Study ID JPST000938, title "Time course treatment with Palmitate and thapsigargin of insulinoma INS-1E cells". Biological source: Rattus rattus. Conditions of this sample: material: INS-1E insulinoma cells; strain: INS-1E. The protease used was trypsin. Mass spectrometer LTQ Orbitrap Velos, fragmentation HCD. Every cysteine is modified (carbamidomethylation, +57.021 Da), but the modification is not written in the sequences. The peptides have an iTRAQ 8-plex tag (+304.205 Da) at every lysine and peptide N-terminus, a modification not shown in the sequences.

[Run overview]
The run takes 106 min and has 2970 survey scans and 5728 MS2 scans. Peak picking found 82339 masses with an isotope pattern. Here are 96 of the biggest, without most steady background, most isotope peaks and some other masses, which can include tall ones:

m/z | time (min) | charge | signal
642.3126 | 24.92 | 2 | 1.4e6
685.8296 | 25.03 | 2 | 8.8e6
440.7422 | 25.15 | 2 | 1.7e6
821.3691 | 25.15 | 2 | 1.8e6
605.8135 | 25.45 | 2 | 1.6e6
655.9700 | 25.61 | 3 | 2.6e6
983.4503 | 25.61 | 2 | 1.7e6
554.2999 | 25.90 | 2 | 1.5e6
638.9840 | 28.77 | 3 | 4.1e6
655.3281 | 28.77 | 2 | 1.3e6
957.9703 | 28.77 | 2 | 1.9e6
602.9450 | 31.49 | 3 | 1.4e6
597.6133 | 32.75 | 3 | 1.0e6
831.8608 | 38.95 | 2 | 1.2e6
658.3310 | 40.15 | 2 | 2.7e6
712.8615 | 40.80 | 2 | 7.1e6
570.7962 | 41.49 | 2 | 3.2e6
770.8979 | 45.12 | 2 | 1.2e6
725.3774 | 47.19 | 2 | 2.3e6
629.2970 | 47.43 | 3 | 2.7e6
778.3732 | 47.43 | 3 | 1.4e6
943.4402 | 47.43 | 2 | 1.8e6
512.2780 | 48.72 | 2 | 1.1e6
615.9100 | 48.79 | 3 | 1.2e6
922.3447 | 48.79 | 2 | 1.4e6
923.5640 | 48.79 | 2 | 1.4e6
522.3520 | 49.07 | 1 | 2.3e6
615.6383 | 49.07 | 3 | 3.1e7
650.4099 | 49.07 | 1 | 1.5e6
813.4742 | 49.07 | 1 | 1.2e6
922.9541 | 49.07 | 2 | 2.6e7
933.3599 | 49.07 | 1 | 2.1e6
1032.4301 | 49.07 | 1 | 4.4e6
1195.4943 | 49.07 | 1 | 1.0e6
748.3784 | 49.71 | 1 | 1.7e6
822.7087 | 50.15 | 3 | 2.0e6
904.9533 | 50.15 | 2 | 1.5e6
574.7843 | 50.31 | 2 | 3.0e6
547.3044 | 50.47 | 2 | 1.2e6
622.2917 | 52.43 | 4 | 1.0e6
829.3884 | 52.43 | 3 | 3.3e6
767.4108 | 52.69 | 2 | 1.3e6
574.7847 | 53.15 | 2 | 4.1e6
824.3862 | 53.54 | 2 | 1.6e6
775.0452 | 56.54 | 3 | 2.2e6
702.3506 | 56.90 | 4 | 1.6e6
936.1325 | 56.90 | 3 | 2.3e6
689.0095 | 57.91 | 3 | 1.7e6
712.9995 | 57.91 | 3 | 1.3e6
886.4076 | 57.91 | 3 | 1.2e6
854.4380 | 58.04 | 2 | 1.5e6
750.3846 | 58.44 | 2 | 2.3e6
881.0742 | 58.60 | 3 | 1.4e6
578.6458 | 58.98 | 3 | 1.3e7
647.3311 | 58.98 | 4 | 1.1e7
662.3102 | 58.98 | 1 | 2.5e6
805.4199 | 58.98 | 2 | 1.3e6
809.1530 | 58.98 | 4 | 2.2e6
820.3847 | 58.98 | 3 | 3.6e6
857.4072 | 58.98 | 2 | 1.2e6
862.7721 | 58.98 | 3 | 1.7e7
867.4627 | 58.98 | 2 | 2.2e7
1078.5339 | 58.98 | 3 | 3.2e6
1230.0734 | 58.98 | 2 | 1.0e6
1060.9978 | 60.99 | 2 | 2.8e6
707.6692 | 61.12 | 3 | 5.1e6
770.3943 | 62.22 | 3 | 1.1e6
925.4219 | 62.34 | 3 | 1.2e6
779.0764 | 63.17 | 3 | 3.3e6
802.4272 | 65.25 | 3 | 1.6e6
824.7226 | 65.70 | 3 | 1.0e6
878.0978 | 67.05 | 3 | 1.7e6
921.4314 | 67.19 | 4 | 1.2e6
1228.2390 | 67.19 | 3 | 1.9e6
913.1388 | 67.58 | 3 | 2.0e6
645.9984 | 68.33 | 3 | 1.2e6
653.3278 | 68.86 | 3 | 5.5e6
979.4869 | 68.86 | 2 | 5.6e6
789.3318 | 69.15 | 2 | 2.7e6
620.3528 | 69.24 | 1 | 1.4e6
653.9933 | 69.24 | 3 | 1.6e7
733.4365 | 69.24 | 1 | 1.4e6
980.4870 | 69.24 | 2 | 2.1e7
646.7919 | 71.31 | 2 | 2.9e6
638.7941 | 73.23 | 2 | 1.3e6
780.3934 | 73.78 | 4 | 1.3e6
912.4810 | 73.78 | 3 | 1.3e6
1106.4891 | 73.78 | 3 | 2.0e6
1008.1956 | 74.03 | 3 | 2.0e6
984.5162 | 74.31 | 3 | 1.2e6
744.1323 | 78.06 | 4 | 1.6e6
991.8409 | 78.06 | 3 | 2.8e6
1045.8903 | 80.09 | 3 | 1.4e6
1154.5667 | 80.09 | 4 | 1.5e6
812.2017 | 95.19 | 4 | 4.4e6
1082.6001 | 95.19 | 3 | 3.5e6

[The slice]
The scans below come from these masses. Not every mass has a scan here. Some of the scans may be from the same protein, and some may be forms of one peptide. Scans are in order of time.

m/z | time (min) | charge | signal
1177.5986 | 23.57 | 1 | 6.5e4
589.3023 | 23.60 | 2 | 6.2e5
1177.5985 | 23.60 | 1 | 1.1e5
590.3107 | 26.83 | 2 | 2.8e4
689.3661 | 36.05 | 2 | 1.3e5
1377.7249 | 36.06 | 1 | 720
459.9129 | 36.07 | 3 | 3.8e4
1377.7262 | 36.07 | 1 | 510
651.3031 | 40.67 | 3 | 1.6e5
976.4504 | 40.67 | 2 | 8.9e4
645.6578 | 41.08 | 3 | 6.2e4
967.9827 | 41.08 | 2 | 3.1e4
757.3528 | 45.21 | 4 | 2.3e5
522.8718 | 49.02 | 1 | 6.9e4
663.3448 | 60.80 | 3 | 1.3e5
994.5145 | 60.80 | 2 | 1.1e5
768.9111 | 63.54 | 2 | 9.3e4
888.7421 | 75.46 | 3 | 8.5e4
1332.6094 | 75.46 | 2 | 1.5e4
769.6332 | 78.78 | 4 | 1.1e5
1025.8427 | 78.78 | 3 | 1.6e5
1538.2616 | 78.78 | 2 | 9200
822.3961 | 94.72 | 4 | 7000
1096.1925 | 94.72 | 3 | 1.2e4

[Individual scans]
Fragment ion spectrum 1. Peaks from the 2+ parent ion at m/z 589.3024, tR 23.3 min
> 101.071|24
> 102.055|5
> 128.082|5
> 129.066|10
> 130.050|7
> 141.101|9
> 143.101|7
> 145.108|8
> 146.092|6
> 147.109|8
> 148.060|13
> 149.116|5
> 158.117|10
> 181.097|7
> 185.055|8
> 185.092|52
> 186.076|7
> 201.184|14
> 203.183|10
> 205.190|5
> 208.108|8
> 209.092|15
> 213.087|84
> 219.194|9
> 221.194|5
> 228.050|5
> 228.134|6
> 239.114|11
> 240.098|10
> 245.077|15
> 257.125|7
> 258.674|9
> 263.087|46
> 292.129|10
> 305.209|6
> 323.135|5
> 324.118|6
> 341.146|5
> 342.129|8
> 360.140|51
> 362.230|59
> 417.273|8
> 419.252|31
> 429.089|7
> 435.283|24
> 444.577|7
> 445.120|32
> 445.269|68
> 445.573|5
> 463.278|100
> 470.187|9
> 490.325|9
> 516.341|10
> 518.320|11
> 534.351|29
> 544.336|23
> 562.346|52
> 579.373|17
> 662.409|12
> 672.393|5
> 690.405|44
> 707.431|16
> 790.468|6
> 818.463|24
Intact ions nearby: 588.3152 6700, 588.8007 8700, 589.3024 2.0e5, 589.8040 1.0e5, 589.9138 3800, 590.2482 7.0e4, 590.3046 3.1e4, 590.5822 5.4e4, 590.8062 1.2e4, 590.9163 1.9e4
Matched peaks: y1 +E at 148.060, y2 +D at 263.087, y3 +P at 360.140, b1 +G at 362.230, b2 +T at 463.278, b3 +V at 562.346, b4 +Q at 690.405, b5 +Q at 818.463, y1-H2O at 130.050, y2-H2O at 245.077, y3-H2O at 342.129, y4-H2O at 470.187, b2-H2O at 445.269, b3-H2O at 544.336, b4-H2O at 672.393, a2 at 435.283, a3 at 534.351, a4 at 662.409, a5 at 790.468, int PD-CO at 185.092, int PD at 213.087, int VQ at 228.134, int QQ at 257.125, int QPD at 341.146, immonium Q at 101.071, immonium E at 102.055, intact tag at 305.209
Candidates, best first: {"GTVQQPDE": "99%"}

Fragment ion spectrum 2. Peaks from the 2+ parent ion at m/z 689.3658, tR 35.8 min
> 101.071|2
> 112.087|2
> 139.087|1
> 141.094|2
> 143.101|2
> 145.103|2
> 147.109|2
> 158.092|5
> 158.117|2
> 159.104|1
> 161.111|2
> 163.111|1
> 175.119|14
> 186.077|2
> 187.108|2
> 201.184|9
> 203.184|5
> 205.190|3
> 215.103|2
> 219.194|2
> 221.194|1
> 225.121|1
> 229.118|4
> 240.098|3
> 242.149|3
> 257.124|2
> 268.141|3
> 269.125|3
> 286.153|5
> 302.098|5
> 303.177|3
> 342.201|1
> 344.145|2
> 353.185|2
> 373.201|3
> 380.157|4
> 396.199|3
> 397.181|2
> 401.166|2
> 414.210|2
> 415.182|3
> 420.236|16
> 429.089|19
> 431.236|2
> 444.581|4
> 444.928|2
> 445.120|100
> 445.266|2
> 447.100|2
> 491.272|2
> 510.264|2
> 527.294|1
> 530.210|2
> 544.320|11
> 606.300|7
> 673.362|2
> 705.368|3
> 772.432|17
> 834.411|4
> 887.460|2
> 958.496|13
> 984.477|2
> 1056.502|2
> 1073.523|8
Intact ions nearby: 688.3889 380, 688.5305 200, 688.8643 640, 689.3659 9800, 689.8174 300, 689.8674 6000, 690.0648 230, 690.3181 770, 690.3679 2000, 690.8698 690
Matched peaks: y1 +R at 175.119, y2 +Q at 303.177, y3 +Q at 431.236, y4 +L at 544.320, y5 +E at 673.362, y6 +V at 772.432, y7 +D at 887.460, y8 +A at 958.496, b1 +N(+0.98) at 420.236, b2 +A at 491.272, b3 +D at 606.300, b4 +V at 705.368, b5 +E at 834.411, y1-NH3 at 158.092, y2-NH3 at 286.153, y3-NH3 at 414.210, y4-NH3 at 527.294, int VEL at 342.201, int DVE at 344.145, int ADVE at 415.182, immonium Q at 101.071, immonium R-NH3 at 112.087
Candidates, best first: {"N(+0.98)ADVELQQR": "99%"}

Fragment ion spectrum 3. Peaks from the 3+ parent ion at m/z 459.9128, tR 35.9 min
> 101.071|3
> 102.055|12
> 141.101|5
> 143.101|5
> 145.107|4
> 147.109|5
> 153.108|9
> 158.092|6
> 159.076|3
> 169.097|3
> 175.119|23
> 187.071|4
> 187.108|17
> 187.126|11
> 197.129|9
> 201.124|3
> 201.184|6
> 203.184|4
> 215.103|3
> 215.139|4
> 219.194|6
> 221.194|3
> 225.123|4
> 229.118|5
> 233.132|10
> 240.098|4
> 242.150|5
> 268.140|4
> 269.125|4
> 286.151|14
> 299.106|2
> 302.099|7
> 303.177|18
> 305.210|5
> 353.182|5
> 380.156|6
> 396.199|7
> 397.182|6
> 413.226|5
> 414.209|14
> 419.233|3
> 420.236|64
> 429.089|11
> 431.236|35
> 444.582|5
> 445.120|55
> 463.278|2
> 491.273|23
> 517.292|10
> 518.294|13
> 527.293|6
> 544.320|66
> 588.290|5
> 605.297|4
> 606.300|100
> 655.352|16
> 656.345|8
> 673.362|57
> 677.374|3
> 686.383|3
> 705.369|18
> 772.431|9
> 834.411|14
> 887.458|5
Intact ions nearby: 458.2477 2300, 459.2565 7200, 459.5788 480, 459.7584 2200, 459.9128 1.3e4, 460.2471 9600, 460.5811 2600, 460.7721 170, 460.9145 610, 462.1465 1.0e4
The same neutral mass as scan 2, at another charge and at about the same time. Shared peaks include scan 2's b5, y1, y2, y3, y4, y5, y6 and y7.
Matched peaks: y1 +R at 175.119, y2 +Q at 303.177, y3 +Q at 431.236, y4 +L at 544.320, y5 +E at 673.362, y6 +V at 772.431, y7 +D at 887.458, b1 +N(+0.98) at 420.236, b2 +A at 491.273, b3 +D at 606.300, b4 +V at 705.369, b5 +E at 834.411, y1-NH3 at 158.092, y2-NH3 at 286.151, y3-H2O at 413.226, y3-NH3 at 414.209, y4-NH3 at 527.293, y5-H2O at 655.352, b3-H2O at 588.290, a2 at 463.278, a4 at 677.374, int AD-CO at 159.076, int AD at 187.071, int DV-CO at 187.108, int VE-CO at 201.124, int DV at 215.103, int VE at 229.118, int LQ at 242.150, immonium Q at 101.071, immonium E at 102.055, intact tag at 305.210, y5-H2O isotope at 656.345
Candidates, best first: {"N(+0.98)ADVELQQR": "99%"}

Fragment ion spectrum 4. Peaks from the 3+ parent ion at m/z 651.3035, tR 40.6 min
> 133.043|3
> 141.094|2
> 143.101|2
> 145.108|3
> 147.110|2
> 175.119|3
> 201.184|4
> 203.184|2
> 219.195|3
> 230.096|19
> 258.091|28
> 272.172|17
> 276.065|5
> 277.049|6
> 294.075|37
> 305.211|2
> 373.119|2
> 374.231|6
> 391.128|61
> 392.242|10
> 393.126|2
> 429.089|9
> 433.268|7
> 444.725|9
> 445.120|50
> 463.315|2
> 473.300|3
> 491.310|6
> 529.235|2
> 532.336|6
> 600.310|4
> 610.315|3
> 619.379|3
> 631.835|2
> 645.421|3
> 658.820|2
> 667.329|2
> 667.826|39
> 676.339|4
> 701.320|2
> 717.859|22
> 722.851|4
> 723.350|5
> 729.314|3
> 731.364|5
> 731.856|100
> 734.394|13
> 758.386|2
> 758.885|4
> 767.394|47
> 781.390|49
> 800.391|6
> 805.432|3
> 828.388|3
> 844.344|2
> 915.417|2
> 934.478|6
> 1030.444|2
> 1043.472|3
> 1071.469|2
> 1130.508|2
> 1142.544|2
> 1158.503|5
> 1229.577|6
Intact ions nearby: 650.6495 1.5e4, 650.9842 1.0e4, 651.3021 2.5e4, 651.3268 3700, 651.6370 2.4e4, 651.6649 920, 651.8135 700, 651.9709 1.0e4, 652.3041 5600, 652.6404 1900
Matched peaks: y2 +CD at 294.075, y3 +P at 391.128, b1 +S at 392.242, b2 +V at 491.310, b4 +QD at 734.394, b5 +A at 805.432, b6 +E at 934.478, b8^2 +ER at 610.315, b9^2 +D at 667.826, b10^2 +Q at 731.856, b11^2 +V at 781.390, y2-H2O at 276.065, y3-H2O at 373.119, b2-H2O at 473.300, b9-H2O^2 at 658.820, b10-H2O^2 at 722.851, b10-NH3^2 at 723.350, a2 at 463.315, int PC-CO at 230.096, int PC at 258.091, int ERDQ at 529.235, immonium C(cam) at 133.043, intact tag at 305.211
Candidates, best first: {"SVQDAEERDQVPCD": "99%"}

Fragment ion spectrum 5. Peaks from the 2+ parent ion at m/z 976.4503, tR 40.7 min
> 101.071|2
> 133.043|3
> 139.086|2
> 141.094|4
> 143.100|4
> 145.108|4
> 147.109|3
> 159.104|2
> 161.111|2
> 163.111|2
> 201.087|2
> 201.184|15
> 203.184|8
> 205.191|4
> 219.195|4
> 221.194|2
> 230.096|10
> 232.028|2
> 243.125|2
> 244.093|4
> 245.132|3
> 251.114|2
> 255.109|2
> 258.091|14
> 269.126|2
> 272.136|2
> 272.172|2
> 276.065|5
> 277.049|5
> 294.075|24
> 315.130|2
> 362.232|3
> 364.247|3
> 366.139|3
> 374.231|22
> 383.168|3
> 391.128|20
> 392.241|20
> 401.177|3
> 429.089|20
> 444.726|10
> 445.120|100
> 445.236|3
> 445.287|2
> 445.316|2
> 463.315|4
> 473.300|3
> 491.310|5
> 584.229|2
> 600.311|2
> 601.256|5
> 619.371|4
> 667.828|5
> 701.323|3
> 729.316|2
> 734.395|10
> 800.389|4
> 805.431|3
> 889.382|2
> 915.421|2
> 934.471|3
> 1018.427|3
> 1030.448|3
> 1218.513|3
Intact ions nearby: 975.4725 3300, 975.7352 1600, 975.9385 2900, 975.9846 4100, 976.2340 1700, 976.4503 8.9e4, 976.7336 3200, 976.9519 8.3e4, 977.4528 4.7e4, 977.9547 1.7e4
Same neutral mass as scan 4, at another charge and at about the same time. The peaks in common include that scan's b1, b2, b4, b5, b6, b9^2, y2 and y3.
Matched peaks: y2 +CD at 294.075, y3 +P at 391.128, y7 at 889.382, y8 +E at 1018.427, y10 +AE at 1218.513, b1 +S at 392.241, b2 +V at 491.310, b3 +Q at 619.371, b4 +D at 734.395, b5 +A at 805.431, b6 +E at 934.471, b9^2 +ERD at 667.828, y2-H2O at 276.065, b2-H2O at 473.300, a1 at 364.247, a2 at 463.315, int QDA at 315.130, int ERD-H2O at 383.168, int ERD at 401.177, immonium Q at 101.071, immonium C(cam) at 133.043
Candidates, best first: {"SVQDAEERDQVPCD": "99%"}

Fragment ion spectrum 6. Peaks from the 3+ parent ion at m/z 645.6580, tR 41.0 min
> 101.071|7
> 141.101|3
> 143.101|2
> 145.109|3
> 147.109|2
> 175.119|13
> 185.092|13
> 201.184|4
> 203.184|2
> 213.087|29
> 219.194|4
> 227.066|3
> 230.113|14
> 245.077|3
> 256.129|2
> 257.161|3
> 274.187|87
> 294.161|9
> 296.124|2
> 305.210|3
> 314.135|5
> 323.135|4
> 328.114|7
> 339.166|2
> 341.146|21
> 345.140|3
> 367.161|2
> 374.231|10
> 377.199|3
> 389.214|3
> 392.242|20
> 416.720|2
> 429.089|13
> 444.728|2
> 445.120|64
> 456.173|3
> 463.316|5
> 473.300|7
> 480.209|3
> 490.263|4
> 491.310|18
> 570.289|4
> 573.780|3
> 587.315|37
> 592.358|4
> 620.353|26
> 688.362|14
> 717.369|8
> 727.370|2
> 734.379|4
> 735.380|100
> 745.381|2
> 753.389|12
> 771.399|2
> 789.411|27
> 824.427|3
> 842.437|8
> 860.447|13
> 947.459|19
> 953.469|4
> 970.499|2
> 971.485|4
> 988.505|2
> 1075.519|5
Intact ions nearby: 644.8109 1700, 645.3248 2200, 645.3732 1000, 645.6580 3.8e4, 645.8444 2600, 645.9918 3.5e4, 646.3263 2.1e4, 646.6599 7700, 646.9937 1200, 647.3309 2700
Matched peaks: y1 +R at 175.119, y2 +V at 274.187, y3 +D at 389.214, y4 +T at 490.263, y5 +P at 587.315, y5^2 at 294.161, y6 +T at 688.362, y7 +T at 789.411, y8 +A at 860.447, y9 +Q at 988.505, b1 +S at 392.242, b2 +V at 491.310, b3 +E at 620.353, b4 +D at 735.380, b6 +PD at 947.459, b7 +Q at 1075.519, y2-NH3 at 257.161, y5-NH3 at 570.289, y7-H2O at 771.399, y8-H2O at 842.437, y9-H2O at 970.499, y9-NH3 at 971.485, b2-H2O at 473.300, b4-H2O at 717.369, a2 at 463.316, a3 at 592.358, int DP-CO at 185.092, int DP at 213.087, int ED-H2O at 227.066, int ED at 245.077, int PTD-H2O at 296.124, int PTD at 314.135, int DPD at 328.114, int PDQ at 341.146, int DPDQ at 456.173, immonium Q at 101.071, intact tag at 305.210
Candidates, best first: {"SVEDPDQATTPTDVR": "99%"}

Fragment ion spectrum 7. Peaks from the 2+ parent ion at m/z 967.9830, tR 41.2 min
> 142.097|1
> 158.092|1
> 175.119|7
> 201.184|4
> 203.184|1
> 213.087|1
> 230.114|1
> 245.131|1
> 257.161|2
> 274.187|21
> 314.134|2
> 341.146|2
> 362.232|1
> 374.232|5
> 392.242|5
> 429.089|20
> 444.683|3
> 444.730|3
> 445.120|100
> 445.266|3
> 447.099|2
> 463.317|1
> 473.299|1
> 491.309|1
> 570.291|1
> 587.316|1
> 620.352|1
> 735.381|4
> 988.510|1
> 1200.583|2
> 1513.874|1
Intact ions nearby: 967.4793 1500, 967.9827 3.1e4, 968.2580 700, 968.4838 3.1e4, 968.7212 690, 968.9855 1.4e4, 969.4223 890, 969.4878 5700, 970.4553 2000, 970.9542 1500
The same neutral mass as scan 6, in a different charge state and at about the same time. Shared peaks include scan 6's b1, b2, b3, b4, y1, y2, y5 and y9.
Matched peaks: y1 +R at 175.119, y2 +V at 274.187, y5 +PTD at 587.316, y9 at 988.510, y11 +PD at 1200.583, b1 +S at 392.242, b2 +V at 491.309, b3 +E at 620.352, b4 +D at 735.381, y1-NH3 at 158.092, y2-NH3 at 257.161, y5-NH3 at 570.291, b2-H2O at 473.299, a2 at 463.317, int PTD at 314.134, int PDQ at 341.146
Candidates, best first: {"SVEDPDQATTPTDVR": "99%"}

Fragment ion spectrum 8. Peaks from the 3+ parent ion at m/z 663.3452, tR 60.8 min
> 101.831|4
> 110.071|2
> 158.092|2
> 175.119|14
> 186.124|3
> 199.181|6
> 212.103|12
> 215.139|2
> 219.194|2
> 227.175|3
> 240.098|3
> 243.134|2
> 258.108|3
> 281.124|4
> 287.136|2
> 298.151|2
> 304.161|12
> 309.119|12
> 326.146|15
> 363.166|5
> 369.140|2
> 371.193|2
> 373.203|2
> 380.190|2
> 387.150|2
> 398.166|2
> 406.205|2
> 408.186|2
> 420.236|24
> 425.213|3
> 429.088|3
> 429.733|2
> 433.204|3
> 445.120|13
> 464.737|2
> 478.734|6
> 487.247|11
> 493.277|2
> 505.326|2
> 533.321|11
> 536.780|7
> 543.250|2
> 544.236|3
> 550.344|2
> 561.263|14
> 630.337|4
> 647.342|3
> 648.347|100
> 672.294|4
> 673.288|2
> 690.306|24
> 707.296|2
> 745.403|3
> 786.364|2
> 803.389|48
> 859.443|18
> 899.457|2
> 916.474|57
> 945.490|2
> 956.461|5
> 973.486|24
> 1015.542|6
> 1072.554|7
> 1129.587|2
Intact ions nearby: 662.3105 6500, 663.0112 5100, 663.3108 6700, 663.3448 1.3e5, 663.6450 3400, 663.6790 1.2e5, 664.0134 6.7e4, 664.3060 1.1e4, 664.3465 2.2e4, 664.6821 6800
Matched peaks: y1 +R at 175.119, y2 +E at 304.161, y3 +E at 433.204, y4 +Q at 561.263, y5 +E at 690.306, y6 +I at 803.389, y7 +I at 916.474, y8 +V at 1015.542, y9 +N at 1129.587, b1 +D at 420.236, b2 +L at 533.321, b3 +D at 648.347, b4 +P at 745.403, b5 +N at 859.443, b6 +N at 973.486, b7 +V at 1072.554, y1-NH3 at 158.092, y2-NH3 at 287.136, y4-H2O at 543.250, y4-NH3 at 544.236, y5-H2O at 672.294, y6-NH3 at 786.364, b3-H2O at 630.337, b6-NH3 at 956.461, a2 at 505.326, a6 at 945.490, int II-CO at 199.181, int PN at 212.103, int IE-CO at 215.139, int II at 227.175, int EQ-H2O at 240.098, int IE at 243.134, int EQ at 258.108, int PNN at 326.146, int EQE-H2O at 369.140, int IEQ at 371.193, int EQE at 387.150, int PNNV at 425.213, y5-H2O isotope at 673.288
Candidates, best first: {"DLDPNNVIIEQEER": "99%"}

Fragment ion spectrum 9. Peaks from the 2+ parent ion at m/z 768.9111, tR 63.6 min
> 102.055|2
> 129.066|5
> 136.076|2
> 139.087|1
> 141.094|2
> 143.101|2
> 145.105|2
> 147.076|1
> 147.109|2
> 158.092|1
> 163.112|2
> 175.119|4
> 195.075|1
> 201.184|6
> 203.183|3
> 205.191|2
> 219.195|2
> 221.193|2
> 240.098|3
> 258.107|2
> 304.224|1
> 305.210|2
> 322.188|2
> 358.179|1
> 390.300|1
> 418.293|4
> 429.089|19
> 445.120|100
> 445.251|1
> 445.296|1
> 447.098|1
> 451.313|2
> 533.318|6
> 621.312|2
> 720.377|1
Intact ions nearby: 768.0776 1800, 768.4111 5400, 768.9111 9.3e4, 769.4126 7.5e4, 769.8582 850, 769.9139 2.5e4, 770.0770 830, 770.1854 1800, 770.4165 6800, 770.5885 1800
Matched peaks: no ion series assigned
Candidates, best first: unknown

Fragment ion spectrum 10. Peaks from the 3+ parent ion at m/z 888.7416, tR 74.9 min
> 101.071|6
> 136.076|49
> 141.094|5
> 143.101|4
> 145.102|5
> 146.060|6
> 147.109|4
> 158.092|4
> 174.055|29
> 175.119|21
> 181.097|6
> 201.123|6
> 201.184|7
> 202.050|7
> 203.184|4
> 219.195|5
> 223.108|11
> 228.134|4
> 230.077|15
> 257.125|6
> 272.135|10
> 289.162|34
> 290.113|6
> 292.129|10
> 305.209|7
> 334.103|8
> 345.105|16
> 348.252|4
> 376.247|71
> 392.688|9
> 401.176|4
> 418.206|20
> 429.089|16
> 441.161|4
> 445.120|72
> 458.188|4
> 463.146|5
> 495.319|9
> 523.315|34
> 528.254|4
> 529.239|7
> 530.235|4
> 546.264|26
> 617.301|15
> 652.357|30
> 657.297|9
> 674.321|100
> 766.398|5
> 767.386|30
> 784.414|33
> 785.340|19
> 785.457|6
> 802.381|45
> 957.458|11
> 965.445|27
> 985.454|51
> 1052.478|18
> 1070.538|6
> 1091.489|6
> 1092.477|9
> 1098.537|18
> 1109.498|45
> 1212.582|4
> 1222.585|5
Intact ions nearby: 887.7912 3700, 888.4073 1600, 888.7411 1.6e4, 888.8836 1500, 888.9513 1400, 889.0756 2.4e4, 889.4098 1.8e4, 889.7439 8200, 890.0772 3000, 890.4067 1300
Matched peaks: y1 +R at 175.119, y2 +N at 289.162, y3 +E at 418.206, y4 +Q at 546.264, y5 +A at 617.301, y6 +G at 674.321, y7 +Q at 802.381, y8 +Y at 965.445, y9 +S at 1052.478, y10 +G at 1109.498, y11 +L at 1222.585, b1 +A at 376.247, b2 +F at 523.315, b3 +E at 652.357, b4 +D at 767.386, b5 +W(+31.99) at 985.454, b6 +L at 1098.537, b7 +N at 1212.582, y1-NH3 at 158.092, y2-NH3 at 272.135, y3-NH3 at 401.176, y4-H2O at 528.254, y4-NH3 at 529.239, y6-NH3 at 657.297, y7-H2O^2 at 392.688, y10-H2O at 1091.489, y10-NH3 at 1092.477, a1 at 348.252, a2 at 495.319, a5 at 957.458, a6 at 1070.538, int LN at 228.134, int ND at 230.077, int QGA at 257.125, int YQ at 292.129, int DW(+31.99) at 334.103, int NDD at 345.105, int LNDD at 458.188, int EDW(+31.99) at 463.146, immonium Q at 101.071, immonium Y at 136.076, intact tag at 305.209, y4-NH3 isotope at 530.235
Candidates, best first: {"AFEDW(+31.99)LNDDLGSYQGAQENR": "90%"}

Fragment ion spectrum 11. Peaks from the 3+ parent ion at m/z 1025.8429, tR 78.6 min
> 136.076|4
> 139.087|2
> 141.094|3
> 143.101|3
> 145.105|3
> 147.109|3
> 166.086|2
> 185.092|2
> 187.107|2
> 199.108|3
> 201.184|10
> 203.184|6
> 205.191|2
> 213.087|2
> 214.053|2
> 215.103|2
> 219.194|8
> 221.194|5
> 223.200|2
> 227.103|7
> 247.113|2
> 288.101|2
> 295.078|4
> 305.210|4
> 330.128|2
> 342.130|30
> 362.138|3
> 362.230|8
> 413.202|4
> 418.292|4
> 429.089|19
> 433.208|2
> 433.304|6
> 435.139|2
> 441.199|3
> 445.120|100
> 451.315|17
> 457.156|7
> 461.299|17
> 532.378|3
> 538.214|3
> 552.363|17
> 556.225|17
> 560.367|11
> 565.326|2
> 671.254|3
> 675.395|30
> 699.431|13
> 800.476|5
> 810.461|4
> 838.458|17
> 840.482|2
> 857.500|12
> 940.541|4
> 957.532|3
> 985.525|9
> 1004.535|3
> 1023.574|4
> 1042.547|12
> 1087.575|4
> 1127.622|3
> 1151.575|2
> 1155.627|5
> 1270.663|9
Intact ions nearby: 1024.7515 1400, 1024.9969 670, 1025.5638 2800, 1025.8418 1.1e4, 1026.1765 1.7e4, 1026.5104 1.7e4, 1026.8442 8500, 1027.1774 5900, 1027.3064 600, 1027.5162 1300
Matched peaks: y1 +K at 451.315, y2 +T at 552.363, y3 +F at 699.431, y4 +T at 800.476, y5 +G at 857.500, y6 +M(+15.99) at 1004.535, y7 +M(+15.99) at 1151.575, b1 +G at 362.230, b2 +V at 461.299, b3 +V at 560.367, b4 +D at 675.395, b5 +Y at 838.458, b6 +F at 985.525, b7 +G at 1042.547, b8 +L at 1155.627, b9 +D at 1270.663, y6-CH4SO at 940.541, y7-CH4SO at 1087.575, a2 at 433.304, a3 at 532.378, a5 at 810.461, a6 at 957.532, a8 at 1127.622, int DP-CO at 185.092, int VD-CO at 187.107, int PE-CO at 199.108, int DP at 213.087, int VD at 215.103, int PE at 227.103, int VM(+15.99) at 247.113, int M(+15.99)M(+15.99) at 295.078, int DVD at 330.128, int DPE at 342.130, int DVM(+15.99) at 362.138, int FGLD at 433.208, int PEDV at 441.199, int DPED at 457.156, int PEDVD at 556.225, immonium Y at 136.076, intact tag at 305.210
Candidates, best first: {"GVVDYFGLDPEDVDVM(+15.99)M(+15.99)GTFTK": "99%"}

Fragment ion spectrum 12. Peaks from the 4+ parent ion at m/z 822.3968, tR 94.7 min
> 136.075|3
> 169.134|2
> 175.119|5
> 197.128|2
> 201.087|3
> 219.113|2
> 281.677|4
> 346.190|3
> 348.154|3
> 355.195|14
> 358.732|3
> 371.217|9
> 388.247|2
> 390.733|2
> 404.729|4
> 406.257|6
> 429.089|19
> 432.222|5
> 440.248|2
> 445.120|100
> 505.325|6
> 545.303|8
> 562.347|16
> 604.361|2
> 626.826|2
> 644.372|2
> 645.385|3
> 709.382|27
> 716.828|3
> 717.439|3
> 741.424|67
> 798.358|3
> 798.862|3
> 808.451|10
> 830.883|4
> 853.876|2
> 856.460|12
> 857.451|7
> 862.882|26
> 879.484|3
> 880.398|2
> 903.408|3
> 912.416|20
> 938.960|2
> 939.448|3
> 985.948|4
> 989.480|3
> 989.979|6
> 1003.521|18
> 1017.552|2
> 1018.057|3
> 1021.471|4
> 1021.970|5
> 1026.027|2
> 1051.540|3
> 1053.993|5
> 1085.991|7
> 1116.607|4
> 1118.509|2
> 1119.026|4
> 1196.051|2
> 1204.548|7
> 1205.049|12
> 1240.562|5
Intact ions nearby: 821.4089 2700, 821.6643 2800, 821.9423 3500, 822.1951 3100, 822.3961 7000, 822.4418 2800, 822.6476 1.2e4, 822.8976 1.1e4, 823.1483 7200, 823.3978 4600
Matched peaks: y1 +R at 175.119, y3 +QE at 432.222, y4 +I at 545.303, y5 +V at 644.372, y6 +P at 741.424, y6^2 at 371.217, y7 +D at 856.460, y8 +F at 1003.521, y9 +L at 1116.607, y15^2 at 938.960, y16^2 +T at 989.480, y17^2 +E at 1053.993, y18^2 +E at 1118.509, y20^2 +GD at 1204.548, b1 +T at 406.257, b2 +V at 505.325, b3 +G at 562.347, b4 +M(+15.99) at 709.382, b5 +V at 808.451, b6 +A at 879.484, b8 +GD at 1051.540, y20-NH3^2 at 1196.051, b4-CH4SO at 645.385, int PV-CO at 169.134, int PV at 197.128, int AE at 201.087, int FA at 219.113, int FAE at 348.154, immonium Y at 136.075, y7 isotope at 857.451, y15^2 isotope at 939.448, y16^2 isotope at 989.979, y18^2 isotope at 1119.026, y20^2 isotope at 1205.049
Candidates, best first: {"TVGM(+15.99)VAGDEETYEVFAELFDPVIQER + a sodium ion in place of a proton (+21.982 Da) (site open)": "90%"}

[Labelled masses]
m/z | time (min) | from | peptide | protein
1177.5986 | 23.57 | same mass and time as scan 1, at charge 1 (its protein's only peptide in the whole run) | GTVQQPDE | Rpl9 (rests on one peptide)
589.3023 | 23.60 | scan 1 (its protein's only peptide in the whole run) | GTVQQPDE | Rpl9 (rests on one peptide)
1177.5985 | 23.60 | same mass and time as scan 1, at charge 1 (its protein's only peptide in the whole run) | GTVQQPDE | Rpl9 (rests on one peptide)
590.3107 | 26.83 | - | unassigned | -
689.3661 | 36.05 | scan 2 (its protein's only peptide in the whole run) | N(+0.98)ADVELQQR | Ap2a2 (rests on one peptide)
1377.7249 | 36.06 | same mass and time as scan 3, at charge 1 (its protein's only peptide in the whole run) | N(+0.98)ADVELQQR | Ap2a2 (rests on one peptide)
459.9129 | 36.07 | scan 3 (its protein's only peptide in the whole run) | N(+0.98)ADVELQQR | Ap2a2 (rests on one peptide)
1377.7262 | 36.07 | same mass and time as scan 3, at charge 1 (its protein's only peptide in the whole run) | N(+0.98)ADVELQQR | Ap2a2 (rests on one peptide)
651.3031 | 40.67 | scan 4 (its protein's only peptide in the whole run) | SVQDAEERDQVPCD | Shq1 (rests on one peptide)
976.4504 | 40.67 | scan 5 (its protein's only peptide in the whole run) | SVQDAEERDQVPCD | Shq1 (rests on one peptide)
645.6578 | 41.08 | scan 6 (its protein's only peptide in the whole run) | SVEDPDQATTPTDVR | Ccnd2 (rests on one peptide)
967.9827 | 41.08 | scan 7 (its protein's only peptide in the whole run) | SVEDPDQATTPTDVR | Ccnd2 (rests on one peptide)
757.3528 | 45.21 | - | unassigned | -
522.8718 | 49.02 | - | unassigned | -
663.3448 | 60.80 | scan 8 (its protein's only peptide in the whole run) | DLDPNNVIIEQEER | Zcchc17 (rests on one peptide)
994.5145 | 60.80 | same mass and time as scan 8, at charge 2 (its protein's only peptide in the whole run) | DLDPNNVIIEQEER | Zcchc17 (rests on one peptide)
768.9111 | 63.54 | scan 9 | unassigned | -
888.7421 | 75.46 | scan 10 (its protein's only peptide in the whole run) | AFEDW(+31.99)LNDDLGSYQGAQENR | Arfgap1 (rests on one peptide)
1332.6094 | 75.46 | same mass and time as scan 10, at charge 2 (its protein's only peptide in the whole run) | AFEDW(+31.99)LNDDLGSYQGAQENR | Arfgap1 (rests on one peptide)
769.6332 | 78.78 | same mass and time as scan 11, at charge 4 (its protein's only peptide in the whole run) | GVVDYFGLDPEDVDVM(+15.99)M(+15.99)GTFTK | Sptlc2 (rests on one peptide)
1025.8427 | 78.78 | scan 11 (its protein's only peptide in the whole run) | GVVDYFGLDPEDVDVM(+15.99)M(+15.99)GTFTK | Sptlc2 (rests on one peptide)
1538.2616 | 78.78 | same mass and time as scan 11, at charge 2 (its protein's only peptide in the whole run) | GVVDYFGLDPEDVDVM(+15.99)M(+15.99)GTFTK | Sptlc2 (rests on one peptide)
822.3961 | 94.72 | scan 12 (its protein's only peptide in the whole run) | TVGM(+15.99)VAGDEETYEVFAELFDPVIQER and a sodium ion in place of a proton (+21.982 Da), position not fixed by the fragments | Ckmt1 (rests on one peptide)
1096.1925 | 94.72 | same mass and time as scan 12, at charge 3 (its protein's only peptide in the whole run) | TVGM(+15.99)VAGDEETYEVFAELFDPVIQER with a sodium ion in place of a proton (+21.982 Da); the site is not settled | Ckmt1 (rests on one peptide)